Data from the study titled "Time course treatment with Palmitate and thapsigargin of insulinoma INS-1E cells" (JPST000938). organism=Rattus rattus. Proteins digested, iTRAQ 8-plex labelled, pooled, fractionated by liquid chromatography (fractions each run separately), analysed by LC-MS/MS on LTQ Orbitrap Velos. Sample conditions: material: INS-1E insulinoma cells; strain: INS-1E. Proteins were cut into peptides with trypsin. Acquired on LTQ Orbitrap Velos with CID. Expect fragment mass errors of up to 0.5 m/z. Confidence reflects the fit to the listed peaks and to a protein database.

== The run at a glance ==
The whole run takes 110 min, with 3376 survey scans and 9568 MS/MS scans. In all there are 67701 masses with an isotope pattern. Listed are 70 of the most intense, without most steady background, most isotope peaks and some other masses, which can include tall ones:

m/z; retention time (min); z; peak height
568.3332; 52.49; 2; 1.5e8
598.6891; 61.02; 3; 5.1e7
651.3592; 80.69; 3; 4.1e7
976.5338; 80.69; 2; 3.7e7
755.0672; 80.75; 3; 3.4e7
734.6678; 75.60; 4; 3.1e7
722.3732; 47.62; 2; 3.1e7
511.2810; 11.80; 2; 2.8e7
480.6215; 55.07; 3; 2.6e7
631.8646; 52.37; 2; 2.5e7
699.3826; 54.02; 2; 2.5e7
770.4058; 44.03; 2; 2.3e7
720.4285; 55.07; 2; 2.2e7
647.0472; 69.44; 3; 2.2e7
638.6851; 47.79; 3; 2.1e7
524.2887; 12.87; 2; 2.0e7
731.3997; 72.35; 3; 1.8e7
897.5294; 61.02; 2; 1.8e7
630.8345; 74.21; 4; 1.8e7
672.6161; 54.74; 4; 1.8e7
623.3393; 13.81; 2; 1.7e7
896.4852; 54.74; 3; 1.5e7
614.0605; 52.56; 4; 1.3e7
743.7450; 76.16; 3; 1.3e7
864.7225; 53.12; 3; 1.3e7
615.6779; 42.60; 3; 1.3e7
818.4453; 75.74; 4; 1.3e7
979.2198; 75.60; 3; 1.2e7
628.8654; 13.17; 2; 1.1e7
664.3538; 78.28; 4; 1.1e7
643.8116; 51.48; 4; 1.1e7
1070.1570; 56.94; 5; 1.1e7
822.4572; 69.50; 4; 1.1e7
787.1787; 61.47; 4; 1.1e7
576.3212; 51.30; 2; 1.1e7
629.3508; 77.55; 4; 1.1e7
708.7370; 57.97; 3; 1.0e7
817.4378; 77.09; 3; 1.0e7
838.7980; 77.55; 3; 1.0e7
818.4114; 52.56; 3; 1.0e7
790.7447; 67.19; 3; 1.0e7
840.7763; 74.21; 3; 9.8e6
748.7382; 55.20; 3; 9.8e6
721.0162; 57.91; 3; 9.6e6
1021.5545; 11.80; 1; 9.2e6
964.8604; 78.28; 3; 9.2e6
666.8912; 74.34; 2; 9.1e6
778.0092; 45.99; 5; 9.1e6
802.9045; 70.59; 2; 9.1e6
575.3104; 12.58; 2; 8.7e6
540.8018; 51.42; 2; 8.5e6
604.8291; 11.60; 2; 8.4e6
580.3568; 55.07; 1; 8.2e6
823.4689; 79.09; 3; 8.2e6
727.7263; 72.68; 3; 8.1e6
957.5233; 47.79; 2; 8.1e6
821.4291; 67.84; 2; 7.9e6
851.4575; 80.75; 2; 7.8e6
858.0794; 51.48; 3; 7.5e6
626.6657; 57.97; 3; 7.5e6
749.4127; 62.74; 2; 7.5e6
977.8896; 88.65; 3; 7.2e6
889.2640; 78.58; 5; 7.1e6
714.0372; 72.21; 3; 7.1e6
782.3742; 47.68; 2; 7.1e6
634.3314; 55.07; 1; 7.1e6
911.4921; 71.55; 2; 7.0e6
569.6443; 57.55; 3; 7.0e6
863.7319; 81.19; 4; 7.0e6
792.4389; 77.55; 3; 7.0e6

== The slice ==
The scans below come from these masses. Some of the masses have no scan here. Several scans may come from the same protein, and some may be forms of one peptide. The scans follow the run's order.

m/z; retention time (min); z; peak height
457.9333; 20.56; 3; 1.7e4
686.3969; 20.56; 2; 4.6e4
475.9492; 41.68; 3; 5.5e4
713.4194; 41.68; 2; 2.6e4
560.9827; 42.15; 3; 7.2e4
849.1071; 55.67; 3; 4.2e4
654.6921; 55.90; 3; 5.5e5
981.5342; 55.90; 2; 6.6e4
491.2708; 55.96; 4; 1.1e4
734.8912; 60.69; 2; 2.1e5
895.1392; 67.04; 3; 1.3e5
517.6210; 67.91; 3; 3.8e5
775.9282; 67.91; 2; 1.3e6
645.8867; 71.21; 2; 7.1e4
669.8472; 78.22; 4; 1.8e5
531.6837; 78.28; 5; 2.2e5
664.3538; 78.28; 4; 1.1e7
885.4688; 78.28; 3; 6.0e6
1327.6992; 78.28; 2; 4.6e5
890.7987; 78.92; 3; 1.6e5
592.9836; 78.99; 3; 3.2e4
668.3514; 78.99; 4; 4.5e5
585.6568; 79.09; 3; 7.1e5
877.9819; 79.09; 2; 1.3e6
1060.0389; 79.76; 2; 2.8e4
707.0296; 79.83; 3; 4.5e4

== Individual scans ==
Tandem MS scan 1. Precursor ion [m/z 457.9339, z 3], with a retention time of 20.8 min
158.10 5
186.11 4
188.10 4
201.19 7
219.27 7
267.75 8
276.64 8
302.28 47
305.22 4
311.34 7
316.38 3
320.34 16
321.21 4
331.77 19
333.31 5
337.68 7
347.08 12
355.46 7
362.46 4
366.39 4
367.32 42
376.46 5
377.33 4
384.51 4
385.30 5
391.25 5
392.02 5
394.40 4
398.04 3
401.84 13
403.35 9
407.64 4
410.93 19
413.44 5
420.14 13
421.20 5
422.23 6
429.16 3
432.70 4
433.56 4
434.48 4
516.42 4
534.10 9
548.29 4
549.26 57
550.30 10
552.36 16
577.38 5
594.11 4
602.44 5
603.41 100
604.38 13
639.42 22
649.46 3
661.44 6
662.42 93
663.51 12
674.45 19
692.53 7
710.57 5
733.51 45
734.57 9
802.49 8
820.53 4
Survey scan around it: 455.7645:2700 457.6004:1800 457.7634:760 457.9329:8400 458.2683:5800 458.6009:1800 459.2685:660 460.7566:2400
Call: [iTRAQ8plex]-DELASTK[iTRAQ8plex]
Confidence: 95%
Annotated peaks: [(320.34, "y3++"), (331.77, "b3++"), (367.32, "b4++"), (401.84, "b5-H2O++"), (403.35, "y5-H2O++"), (410.93, "b5++"), (420.14, "b1"), (421.20, "b1 M+1"), (549.26, "b2"), (550.30, "b2 M+1"), (552.36, "y2"), (639.42, "y3"), (662.42, "b3"), (663.51, "b3 M+1"), (710.57, "y4"), (733.51, "b4"), (734.57, "b4 M+1"), (820.53, "b5")]

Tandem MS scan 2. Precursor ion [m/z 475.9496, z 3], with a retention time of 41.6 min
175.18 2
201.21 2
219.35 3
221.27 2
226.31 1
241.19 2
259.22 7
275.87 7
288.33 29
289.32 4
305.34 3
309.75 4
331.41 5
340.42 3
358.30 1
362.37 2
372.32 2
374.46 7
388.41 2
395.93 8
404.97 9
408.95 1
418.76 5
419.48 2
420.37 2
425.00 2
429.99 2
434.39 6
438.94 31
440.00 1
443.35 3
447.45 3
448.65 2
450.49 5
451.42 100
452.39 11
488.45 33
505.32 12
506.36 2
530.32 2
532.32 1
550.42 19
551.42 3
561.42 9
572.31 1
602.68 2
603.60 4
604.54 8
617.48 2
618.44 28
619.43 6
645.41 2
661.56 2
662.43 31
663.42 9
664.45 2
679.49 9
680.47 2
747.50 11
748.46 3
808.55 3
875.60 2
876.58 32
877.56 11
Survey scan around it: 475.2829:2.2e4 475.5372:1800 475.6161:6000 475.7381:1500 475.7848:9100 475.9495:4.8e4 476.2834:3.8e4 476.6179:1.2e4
Call: [iTRAQ8plex]-EAIEEVK[iTRAQ8plex]
Confidence: 99%
Annotated peaks: [(275.87, "y2++"), (340.42, "y3++"), (374.46, "b4++"), (395.93, "y4-H2O++"), (404.97, "y4++"), (438.94, "b5++"), (451.42, "y1"), (452.39, "y1 M+1"), (488.45, "b6++"), (505.32, "b2"), (506.36, "b2 M+1"), (550.42, "y2"), (551.42, "y2 M+1"), (618.44, "b3"), (619.43, "b3 M+1"), (662.43, "y3-NH3"), (663.42, "y3-NH3 M+1"), (679.49, "y3"), (680.47, "y3 M+1"), (747.50, "b4"), (748.46, "b4 M+1"), (808.55, "y4"), (876.58, "b5"), (877.56, "b5 M+1")]

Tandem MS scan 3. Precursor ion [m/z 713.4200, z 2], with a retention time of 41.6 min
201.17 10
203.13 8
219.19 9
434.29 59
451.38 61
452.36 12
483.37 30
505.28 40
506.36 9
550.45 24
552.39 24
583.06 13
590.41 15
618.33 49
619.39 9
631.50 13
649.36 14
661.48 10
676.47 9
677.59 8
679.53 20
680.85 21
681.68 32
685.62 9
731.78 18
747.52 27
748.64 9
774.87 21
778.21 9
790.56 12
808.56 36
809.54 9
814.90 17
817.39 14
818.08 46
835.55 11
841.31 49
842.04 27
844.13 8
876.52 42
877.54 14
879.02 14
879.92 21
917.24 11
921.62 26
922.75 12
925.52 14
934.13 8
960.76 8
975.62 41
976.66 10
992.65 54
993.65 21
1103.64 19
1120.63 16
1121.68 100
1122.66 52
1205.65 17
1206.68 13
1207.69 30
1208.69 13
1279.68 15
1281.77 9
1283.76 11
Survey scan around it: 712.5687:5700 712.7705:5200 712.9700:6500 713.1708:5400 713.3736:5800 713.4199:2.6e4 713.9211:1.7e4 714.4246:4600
The same neutral mass as scan 2, in a different charge state and at about the same time. Shared peaks include that scan's b2, b3, b4, b5, y1, y2, y3 and y4.
Call: [iTRAQ8plex]-EAIEEVK[iTRAQ8plex]
Confidence: 99%
Annotated peaks: [(434.29, "b1"), (451.38, "y1"), (452.36, "y1 M+1"), (505.28, "b2"), (506.36, "b2 M+1"), (550.45, "y2"), (590.41, "a3"), (618.33, "b3"), (619.39, "b3 M+1"), (661.48, "y3-H2O"), (679.53, "y3"), (747.52, "b4"), (748.64, "b4 M+1"), (790.56, "y4-H2O"), (808.56, "y4"), (809.54, "y4 M+1"), (876.52, "b5"), (877.54, "b5 M+1"), (921.62, "y5"), (922.75, "y5 M+1"), (975.62, "b6"), (976.66, "b6 M+1"), (992.65, "y6"), (993.65, "y6 M+1")]

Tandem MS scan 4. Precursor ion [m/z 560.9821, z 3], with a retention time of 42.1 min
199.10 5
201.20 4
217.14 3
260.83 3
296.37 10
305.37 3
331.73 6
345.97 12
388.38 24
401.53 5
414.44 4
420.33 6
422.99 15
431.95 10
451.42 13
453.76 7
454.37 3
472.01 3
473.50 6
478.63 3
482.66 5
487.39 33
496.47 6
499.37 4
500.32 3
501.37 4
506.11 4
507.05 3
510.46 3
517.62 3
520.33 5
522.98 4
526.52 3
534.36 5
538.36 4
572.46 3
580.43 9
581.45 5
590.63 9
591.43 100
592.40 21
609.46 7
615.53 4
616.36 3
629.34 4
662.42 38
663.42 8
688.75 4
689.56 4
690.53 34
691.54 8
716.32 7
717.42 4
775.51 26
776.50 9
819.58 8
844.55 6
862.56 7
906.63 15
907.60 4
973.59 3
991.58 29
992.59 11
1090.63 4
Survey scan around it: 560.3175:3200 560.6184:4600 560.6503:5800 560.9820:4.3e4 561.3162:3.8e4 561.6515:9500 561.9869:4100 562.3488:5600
Call: no peptide assigned

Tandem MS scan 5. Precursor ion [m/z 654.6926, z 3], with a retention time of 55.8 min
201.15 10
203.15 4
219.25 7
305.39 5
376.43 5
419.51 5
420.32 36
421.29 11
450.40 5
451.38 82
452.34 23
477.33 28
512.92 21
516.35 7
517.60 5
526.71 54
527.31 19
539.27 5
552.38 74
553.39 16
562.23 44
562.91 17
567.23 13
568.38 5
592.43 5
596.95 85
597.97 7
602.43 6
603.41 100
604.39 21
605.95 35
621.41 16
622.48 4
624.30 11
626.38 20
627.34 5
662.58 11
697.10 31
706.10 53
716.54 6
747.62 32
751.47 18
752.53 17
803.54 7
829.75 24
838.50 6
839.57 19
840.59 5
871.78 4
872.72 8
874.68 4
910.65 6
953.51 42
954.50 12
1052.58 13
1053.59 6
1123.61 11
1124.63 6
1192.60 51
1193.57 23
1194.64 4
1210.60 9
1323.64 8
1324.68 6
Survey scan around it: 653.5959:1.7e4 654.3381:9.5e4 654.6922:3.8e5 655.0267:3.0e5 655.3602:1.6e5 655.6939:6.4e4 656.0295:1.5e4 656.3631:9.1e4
Call: [iTRAQ8plex]-M[Oxidation]EGLSDVASISTK[iTRAQ8plex]
Confidence: 99%
Annotated peaks: [(420.32, "y5++"), (451.38, "y1"), (477.33, "b6++"), (526.71, "b7++"), (552.38, "y2"), (562.23, "b8++"), (562.91, "y8++"), (596.95, "b9-H2O++"), (605.95, "b9++"), (621.41, "y3-H2O"), (662.58, "b10++"), (697.10, "b11-H2O++"), (706.10, "b11++"), (747.62, "b12-H2O++"), (751.47, "b4"), (752.53, "y4"), (838.50, "b5"), (839.57, "y5"), (840.59, "y5 M+1"), (910.65, "y6"), (953.51, "b6"), (954.50, "b6 M+1"), (1052.58, "b7"), (1053.59, "b7 M+1"), (1123.61, "b8"), (1192.60, "b9-H2O"), (1193.57, "b9-H2O M+1"), (1210.60, "b9"), (1323.64, "b10")]

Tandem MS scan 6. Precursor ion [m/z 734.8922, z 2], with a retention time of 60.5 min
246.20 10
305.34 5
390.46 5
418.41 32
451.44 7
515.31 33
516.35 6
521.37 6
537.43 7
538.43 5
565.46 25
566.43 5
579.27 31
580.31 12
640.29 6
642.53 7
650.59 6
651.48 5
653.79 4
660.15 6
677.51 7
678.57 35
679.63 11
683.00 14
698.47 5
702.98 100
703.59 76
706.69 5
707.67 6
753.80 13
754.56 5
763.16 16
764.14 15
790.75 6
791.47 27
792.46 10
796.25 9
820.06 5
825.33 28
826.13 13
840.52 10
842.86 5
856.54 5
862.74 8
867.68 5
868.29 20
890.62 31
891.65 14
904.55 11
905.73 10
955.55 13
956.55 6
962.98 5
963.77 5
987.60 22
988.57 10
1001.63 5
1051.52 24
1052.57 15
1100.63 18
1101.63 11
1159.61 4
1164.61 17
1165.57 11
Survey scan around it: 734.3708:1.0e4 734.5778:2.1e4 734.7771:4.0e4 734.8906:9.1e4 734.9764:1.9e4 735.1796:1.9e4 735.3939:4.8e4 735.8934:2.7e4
Call: no reliable match

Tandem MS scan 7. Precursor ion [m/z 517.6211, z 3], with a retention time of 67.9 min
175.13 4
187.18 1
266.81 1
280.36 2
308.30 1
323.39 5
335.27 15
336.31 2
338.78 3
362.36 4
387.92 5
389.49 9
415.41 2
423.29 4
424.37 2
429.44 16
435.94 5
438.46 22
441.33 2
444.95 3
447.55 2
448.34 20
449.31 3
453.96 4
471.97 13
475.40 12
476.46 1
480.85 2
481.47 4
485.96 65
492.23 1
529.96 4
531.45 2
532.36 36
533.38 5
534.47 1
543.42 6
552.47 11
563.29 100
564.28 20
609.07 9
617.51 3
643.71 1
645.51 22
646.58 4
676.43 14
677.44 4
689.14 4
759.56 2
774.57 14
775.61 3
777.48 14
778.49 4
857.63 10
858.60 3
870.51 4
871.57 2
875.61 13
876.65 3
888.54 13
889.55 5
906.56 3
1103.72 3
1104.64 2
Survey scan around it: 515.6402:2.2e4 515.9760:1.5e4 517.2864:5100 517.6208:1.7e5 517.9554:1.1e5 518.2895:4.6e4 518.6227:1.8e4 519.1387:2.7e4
Call: [iTRAQ8plex]-GLGLETLDIC[Carbamidomethyl]R
Confidence: 99%
Annotated peaks: [(175.13, "y1"), (335.27, "y2"), (338.78, "y5++"), (362.36, "b1"), (387.92, "b5++"), (389.49, "y6++"), (429.44, "b6-H2O++"), (438.46, "b6++"), (444.95, "y7-H2O++"), (448.34, "y3"), (449.31, "y3 M+1"), (453.96, "y7++"), (475.40, "b2"), (476.46, "b2 M+1"), (485.96, "b7-H2O++"), (529.96, "y9-H2O++"), (532.36, "b3"), (533.38, "b3 M+1"), (543.42, "b8-H2O++"), (552.47, "b8++"), (563.29, "y4"), (564.28, "y4 M+1"), (609.07, "b9++"), (617.51, "a4"), (645.51, "b4"), (646.58, "b4 M+1"), (676.43, "y5"), (677.44, "y5 M+1"), (689.14, "b10++"), (774.57, "b5"), (775.61, "b5 M+1"), (777.48, "y6"), (778.49, "y6 M+1"), (857.63, "b6-H2O"), (858.60, "b6-H2O M+1"), (875.61, "b6"), (876.65, "b6 M+1"), (888.54, "y7-H2O"), (889.55, "y7-H2O M+1"), (906.56, "y7"), (1103.72, "b8"), (1104.64, "b8 M+1")]

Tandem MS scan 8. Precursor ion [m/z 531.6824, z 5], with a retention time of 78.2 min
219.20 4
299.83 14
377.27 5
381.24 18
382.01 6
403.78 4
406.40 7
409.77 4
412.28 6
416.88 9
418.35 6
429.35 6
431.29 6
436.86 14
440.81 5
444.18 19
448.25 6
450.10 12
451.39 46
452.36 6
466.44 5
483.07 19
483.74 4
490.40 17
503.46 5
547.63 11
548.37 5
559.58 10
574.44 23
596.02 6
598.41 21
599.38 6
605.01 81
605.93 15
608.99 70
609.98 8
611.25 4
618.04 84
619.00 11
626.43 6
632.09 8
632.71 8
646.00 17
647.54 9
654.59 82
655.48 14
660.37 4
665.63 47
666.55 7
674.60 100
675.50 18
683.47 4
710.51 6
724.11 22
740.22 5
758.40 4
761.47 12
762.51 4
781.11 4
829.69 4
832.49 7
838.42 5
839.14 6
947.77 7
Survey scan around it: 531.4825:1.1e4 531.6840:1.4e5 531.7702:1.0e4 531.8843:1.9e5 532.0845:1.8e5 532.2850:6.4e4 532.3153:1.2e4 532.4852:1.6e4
Call: [iTRAQ8plex]-RLEDLSESIVNDFAYM[Oxidation]K[iTRAQ8plex]
Confidence: 99%
Annotated peaks: [(299.83, "y2++"), (381.24, "y3++"), (416.88, "y4++"), (451.39, "y1"), (452.36, "y1 M+1"), (490.40, "y5++"), (574.44, "b2"), (598.41, "y2"), (599.38, "y2 M+1"), (605.01, "y7++"), (608.99, "b8-H2O++"), (618.04, "b8++"), (654.59, "y8++"), (665.63, "b9-H2O++"), (674.60, "b9++"), (724.11, "b10++"), (761.47, "y3"), (762.51, "y3 M+1"), (781.11, "b11++"), (832.49, "y4"), (947.77, "b14++")]

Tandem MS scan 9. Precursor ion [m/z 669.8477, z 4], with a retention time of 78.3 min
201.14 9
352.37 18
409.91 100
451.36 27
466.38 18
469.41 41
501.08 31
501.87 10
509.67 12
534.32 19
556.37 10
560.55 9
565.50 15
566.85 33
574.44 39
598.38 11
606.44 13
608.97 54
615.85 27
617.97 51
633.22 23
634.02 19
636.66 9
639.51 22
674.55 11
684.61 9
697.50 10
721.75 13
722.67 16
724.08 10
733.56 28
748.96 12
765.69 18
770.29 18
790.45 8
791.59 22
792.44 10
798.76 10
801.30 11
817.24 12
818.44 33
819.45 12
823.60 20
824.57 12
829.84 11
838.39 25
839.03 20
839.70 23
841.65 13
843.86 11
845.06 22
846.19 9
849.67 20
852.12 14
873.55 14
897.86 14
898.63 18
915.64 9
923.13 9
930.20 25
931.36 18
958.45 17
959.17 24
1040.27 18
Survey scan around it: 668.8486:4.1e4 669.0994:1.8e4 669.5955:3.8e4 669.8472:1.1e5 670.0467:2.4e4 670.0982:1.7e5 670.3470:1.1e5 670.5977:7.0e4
Against scan 8, the neutral mass is about 21.99 Da heavier. Recurring here: that scan's b2, b8++, b9++, b10++, y1 and y2. Moved by the same mass, divided by the ion's charge: that scan's b14++ to 958.45.
Call: [iTRAQ8plex]-RLEDLSESIVNDFAYM[Oxidation]K[iTRAQ8plex] with a sodium ion in place of a proton (+21.982 Da) (unlocalised)
Confidence: 90%
Annotated peaks: [(352.37, "b3++"), (409.91, "b4++"), (451.36, "y1"), (466.38, "b5++"), (556.37, "b2-H2O"), (574.44, "b2"), (598.38, "y2"), (608.97, "b8-H2O++"), (617.97, "b8++"), (674.55, "b9++"), (724.08, "b10++"), (765.69, "y10++"), (818.44, "b4"), (819.45, "b4 M+1"), (829.84, "y11++"), (849.67, "b12++"), (873.55, "y12++"), (923.13, "b13++"), (930.20, "y13++"), (958.45, "b14++"), (1040.27, "b15++")]

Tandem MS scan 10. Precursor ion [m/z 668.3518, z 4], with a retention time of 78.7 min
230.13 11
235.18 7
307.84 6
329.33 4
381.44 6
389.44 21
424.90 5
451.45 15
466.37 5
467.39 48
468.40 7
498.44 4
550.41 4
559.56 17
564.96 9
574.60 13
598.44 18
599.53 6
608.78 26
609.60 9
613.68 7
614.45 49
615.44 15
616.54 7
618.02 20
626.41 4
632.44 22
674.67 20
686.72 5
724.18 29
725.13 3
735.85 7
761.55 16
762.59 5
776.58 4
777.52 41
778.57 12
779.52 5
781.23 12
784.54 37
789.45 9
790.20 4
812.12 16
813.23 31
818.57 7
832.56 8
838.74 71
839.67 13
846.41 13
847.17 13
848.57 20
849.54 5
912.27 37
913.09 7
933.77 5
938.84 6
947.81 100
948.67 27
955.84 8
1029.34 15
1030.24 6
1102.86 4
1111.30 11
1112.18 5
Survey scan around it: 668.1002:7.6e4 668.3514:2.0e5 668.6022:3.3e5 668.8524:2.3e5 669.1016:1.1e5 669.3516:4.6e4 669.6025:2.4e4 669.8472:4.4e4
Against scan 8, the neutral mass is about 16.00 Da heavier. The peaks in common include scan 8's b8++, b9++, b10++, b11++, b14++ and y1. Shifted by that mass, divided by the ion's charge: that scan's y2 to 614.45, y2++ to 307.84, y3 to 777.52, y3++ to 389.44, y4 to 848.57.
Call: [iTRAQ8plex]-RLEDLSESIVNDFAYM[Dioxidation]K[iTRAQ8plex]
Confidence: 90%
Annotated peaks: [(307.84, "y2++"), (389.44, "y3++"), (424.90, "y4++"), (451.45, "y1"), (466.37, "b5++"), (498.44, "y5++"), (574.60, "b2 or b7++"), (614.45, "y2"), (615.44, "y2 M+1"), (618.02, "b8++"), (674.67, "b9++"), (724.18, "b10++"), (777.52, "y3"), (778.57, "y3 M+1"), (781.23, "b11++"), (818.57, "b4"), (838.74, "b12++"), (848.57, "y4"), (849.54, "y4 M+1"), (912.27, "b13++"), (947.81, "b14++"), (1029.34, "b15++")]

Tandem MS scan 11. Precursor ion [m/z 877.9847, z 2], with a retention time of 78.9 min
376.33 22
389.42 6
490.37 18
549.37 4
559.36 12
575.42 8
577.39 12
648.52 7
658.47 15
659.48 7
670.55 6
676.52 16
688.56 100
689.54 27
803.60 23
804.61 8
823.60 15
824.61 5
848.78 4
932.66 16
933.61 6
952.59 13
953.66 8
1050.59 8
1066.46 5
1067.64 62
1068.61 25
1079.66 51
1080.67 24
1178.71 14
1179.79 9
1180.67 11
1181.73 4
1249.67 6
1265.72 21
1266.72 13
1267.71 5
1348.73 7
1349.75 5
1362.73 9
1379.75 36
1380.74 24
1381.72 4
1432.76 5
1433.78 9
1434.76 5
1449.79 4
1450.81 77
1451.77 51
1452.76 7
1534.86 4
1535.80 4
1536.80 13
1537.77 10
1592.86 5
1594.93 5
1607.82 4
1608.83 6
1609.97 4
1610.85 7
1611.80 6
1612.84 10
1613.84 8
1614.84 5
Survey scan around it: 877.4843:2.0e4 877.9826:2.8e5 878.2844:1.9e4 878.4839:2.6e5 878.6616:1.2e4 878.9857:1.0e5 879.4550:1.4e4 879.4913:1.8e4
Call: [iTRAQ8plex]-ANSVFEDLSVTLR
Confidence: 99%
Annotated peaks: [(376.33, "b1"), (389.42, "y3"), (490.37, "b2"), (549.37, "a3"), (559.36, "b3-H2O"), (575.42, "y5"), (577.39, "b3"), (648.52, "a4"), (658.47, "b4-H2O"), (670.55, "y6-H2O"), (676.52, "b4"), (688.56, "y6"), (689.54, "y6 M+1"), (803.60, "y7"), (804.61, "y7 M+1"), (823.60, "b5"), (824.61, "b5 M+1"), (932.66, "y8"), (933.61, "y8 M+1"), (952.59, "b6"), (953.66, "b6 M+1"), (1050.59, "b7-NH3"), (1067.64, "b7"), (1068.61, "b7 M+1"), (1079.66, "y9"), (1080.67, "y9 M+1"), (1178.71, "y10"), (1179.79, "y10 M+1"), (1180.67, "b8"), (1181.73, "b8 M+1"), (1249.67, "b9-H2O"), (1265.72, "y11"), (1266.72, "y11 M+1"), (1267.71, "b9"), (1348.73, "b10-H2O"), (1362.73, "y12-NH3"), (1379.75, "y12"), (1380.74, "y12 M+1"), (1449.79, "b11-H2O"), (1450.81, "b11-NH3"), (1451.77, "b11-NH3 M+1")]

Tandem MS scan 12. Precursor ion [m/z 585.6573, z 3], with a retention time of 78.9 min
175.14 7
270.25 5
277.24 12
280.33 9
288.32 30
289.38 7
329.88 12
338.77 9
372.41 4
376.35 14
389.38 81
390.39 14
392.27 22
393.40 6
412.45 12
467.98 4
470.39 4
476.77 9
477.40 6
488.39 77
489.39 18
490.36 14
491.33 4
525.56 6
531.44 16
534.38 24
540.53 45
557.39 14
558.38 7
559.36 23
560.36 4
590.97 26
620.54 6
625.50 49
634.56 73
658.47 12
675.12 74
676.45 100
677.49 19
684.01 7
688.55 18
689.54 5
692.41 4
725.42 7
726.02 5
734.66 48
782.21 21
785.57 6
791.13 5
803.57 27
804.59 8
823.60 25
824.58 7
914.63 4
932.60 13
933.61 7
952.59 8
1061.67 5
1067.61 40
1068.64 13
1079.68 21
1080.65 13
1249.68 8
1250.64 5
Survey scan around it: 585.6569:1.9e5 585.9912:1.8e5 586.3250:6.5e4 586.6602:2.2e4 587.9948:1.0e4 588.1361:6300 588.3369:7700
Same neutral mass as scan 11, at another charge and at about the same time. Shared peaks include that scan's b5, b6, b7, y3, y6, y7, y8 and y9.
Call: [iTRAQ8plex]-ANSVFEDLSVTLR
Confidence: 99%
Annotated peaks: [(175.14, "y1"), (270.25, "y2-H2O"), (288.32, "y2"), (338.77, "b4++"), (372.41, "y3-NH3"), (376.35, "b1"), (389.38, "y3"), (390.39, "y3 M+1"), (412.45, "b5++"), (467.98, "b6-H2O++"), (470.39, "y4-H2O"), (476.77, "b6++"), (488.39, "y4"), (489.39, "y4 M+1"), (525.56, "b7-H2O++"), (531.44, "y9-H2O++"), (534.38, "b7++"), (540.53, "y9++"), (557.39, "y5-H2O"), (559.36, "b3-H2O"), (590.97, "b8++"), (625.50, "b9-H2O++"), (634.56, "b9++"), (658.47, "b4-H2O"), (675.12, "b10-H2O++"), (676.45, "b4"), (677.49, "b4 M+1"), (684.01, "b10++"), (688.55, "y6"), (689.54, "y6 M+1"), (725.42, "b11-H2O++"), (734.66, "b11++"), (782.21, "b12-H2O++"), (785.57, "y7-H2O"), (791.13, "b12++"), (803.57, "y7"), (804.59, "y7 M+1"), (823.60, "b5"), (824.58, "b5 M+1"), (914.63, "y8-H2O"), (932.60, "y8"), (933.61, "y8 M+1"), (952.59, "b6"), (1061.67, "y9-H2O"), (1067.61, "b7"), (1068.64, "b7 M+1"), (1079.68, "y9"), (1080.65, "y9 M+1"), (1249.68, "b9-H2O"), (1250.64, "b9-H2O M+1")]

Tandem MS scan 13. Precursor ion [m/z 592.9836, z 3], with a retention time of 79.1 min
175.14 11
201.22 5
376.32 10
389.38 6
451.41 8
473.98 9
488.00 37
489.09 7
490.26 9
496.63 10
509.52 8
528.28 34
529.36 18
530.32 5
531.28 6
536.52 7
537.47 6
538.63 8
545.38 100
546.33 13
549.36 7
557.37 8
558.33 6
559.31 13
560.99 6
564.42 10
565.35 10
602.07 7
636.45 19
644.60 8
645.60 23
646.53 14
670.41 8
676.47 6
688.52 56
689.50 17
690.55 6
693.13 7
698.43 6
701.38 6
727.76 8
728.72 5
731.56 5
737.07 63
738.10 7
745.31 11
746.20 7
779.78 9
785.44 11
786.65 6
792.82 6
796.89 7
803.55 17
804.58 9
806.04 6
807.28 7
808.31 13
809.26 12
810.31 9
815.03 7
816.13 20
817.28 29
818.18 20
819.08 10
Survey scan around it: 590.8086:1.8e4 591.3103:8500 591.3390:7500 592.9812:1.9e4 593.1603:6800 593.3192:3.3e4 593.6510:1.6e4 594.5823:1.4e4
Compared with scan 11, this peptide measures about 21.97 Da heavier. Shared peaks include that scan's b1, b2, b4, y3, y6 and y7.
Call: [iTRAQ8plex]-ANSVFEDLSVTLR and a sodium ion in place of a proton (+21.982 Da), position not fixed by the fragments
Confidence: 90%
Annotated peaks: [(175.14, "y1"), (376.32, "b1"), (389.38, "y3"), (488.00, "b6++"), (490.26, "b2"), (545.38, "b7++"), (549.36, "a3"), (557.37, "y5-H2O"), (559.31, "b3-H2O"), (644.60, "y11++"), (645.60, "b9++"), (676.47, "b4"), (688.52, "y6"), (689.50, "y6 M+1"), (701.38, "y12++"), (745.31, "b11++"), (803.55, "y7"), (804.58, "y7 M+1")]

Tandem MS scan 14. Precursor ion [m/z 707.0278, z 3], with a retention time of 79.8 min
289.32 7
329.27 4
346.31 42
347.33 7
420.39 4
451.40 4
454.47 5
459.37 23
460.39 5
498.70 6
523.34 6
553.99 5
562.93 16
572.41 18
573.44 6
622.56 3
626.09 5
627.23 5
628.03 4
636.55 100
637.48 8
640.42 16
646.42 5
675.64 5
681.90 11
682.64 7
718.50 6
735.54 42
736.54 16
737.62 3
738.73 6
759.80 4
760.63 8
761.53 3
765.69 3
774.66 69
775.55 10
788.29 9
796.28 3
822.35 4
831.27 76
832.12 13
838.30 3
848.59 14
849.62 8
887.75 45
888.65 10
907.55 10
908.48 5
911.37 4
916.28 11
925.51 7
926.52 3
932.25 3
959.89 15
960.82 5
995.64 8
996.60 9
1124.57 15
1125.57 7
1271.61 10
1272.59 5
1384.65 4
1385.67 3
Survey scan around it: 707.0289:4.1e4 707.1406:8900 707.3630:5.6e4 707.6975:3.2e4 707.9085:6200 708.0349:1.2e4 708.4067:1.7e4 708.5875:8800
Call: [iTRAQ8plex]-W[Dioxidation]GTDEAQFIYILGNR
Confidence: 90%
Annotated peaks: [(289.32, "y2"), (329.27, "y3-NH3"), (346.31, "y3"), (459.37, "y4"), (460.39, "y4 M+1"), (523.34, "b1"), (572.41, "y5"), (573.44, "y5 M+1"), (636.55, "b8++"), (718.50, "y6-NH3"), (735.54, "y6"), (736.54, "y6 M+1"), (774.66, "b10++"), (831.27, "b11++"), (848.59, "y7"), (849.62, "y7 M+1"), (887.75, "b12++"), (916.28, "b13++"), (925.51, "b5"), (926.52, "b5 M+1"), (995.64, "y8"), (996.60, "b6"), (1124.57, "b7"), (1125.57, "b7 M+1"), (1271.61, "b8"), (1272.59, "b8 M+1"), (1384.65, "b9"), (1385.67, "b9 M+1")]

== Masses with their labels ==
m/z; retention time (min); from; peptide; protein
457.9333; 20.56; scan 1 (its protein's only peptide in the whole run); [iTRAQ8plex]-DELASTK[iTRAQ8plex]; Bcap31 (rests on one peptide)
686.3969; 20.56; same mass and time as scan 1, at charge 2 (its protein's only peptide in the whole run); [iTRAQ8plex]-DELASTK[iTRAQ8plex]; Bcap31 (rests on one peptide)
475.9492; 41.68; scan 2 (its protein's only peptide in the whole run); [iTRAQ8plex]-EAIEEVK[iTRAQ8plex]; Apba1 (rests on one peptide)
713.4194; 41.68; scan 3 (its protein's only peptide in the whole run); [iTRAQ8plex]-EAIEEVK[iTRAQ8plex]; Apba1 (rests on one peptide)
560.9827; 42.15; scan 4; unknown; -
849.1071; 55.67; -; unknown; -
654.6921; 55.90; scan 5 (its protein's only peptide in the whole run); [iTRAQ8plex]-M[Oxidation]EGLSDVASISTK[iTRAQ8plex]; Stard4 (rests on one peptide)
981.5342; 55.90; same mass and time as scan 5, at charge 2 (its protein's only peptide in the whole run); [iTRAQ8plex]-M[Oxidation]EGLSDVASISTK[iTRAQ8plex]; Stard4 (rests on one peptide)
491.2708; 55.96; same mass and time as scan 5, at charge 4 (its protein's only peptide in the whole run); [iTRAQ8plex]-M[Oxidation]EGLSDVASISTK[iTRAQ8plex]; Stard4 (rests on one peptide)
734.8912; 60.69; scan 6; unknown; -
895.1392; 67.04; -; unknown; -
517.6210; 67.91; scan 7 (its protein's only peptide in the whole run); [iTRAQ8plex]-GLGLETLDIC[Carbamidomethyl]R; Baiap3 (rests on one peptide)
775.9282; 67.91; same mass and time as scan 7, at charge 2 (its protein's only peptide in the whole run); [iTRAQ8plex]-GLGLETLDIC[Carbamidomethyl]R; Baiap3 (rests on one peptide)
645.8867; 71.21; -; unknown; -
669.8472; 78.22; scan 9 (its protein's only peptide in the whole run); [iTRAQ8plex]-RLEDLSESIVNDFAYM[Oxidation]K[iTRAQ8plex] + a sodium ion in place of a proton (+21.982 Da) (site open); Tmed10 (rests on one peptide)
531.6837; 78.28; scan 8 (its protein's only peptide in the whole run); [iTRAQ8plex]-RLEDLSESIVNDFAYM[Oxidation]K[iTRAQ8plex]; Tmed10 (rests on one peptide)
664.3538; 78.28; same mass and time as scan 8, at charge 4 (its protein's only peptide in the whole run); [iTRAQ8plex]-RLEDLSESIVNDFAYM[Oxidation]K[iTRAQ8plex]; Tmed10 (rests on one peptide)
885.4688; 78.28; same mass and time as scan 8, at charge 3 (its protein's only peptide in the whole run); [iTRAQ8plex]-RLEDLSESIVNDFAYM[Oxidation]K[iTRAQ8plex]; Tmed10 (rests on one peptide)
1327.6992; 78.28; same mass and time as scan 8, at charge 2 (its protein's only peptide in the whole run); [iTRAQ8plex]-RLEDLSESIVNDFAYM[Oxidation]K[iTRAQ8plex]; Tmed10 (rests on one peptide)
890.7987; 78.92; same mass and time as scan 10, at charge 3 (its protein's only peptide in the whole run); [iTRAQ8plex]-RLEDLSESIVNDFAYM[Dioxidation]K[iTRAQ8plex]; Tmed10 (rests on one peptide)
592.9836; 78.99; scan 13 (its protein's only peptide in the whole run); [iTRAQ8plex]-ANSVFEDLSVTLR plus a sodium ion in place of a proton (+21.982 Da), site not determined; Atp6ap2 (rests on one peptide)
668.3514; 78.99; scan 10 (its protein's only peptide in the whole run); [iTRAQ8plex]-RLEDLSESIVNDFAYM[Dioxidation]K[iTRAQ8plex]; Tmed10 (rests on one peptide)
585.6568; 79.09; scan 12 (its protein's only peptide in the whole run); [iTRAQ8plex]-ANSVFEDLSVTLR; Atp6ap2 (rests on one peptide)
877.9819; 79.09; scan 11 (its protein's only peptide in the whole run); [iTRAQ8plex]-ANSVFEDLSVTLR; Atp6ap2 (rests on one peptide)
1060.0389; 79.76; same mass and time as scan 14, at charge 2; [iTRAQ8plex]-W[Dioxidation]GTDEAQFIYILGNR; Anxa6
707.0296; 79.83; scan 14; [iTRAQ8plex]-W[Dioxidation]GTDEAQFIYILGNR; Anxa6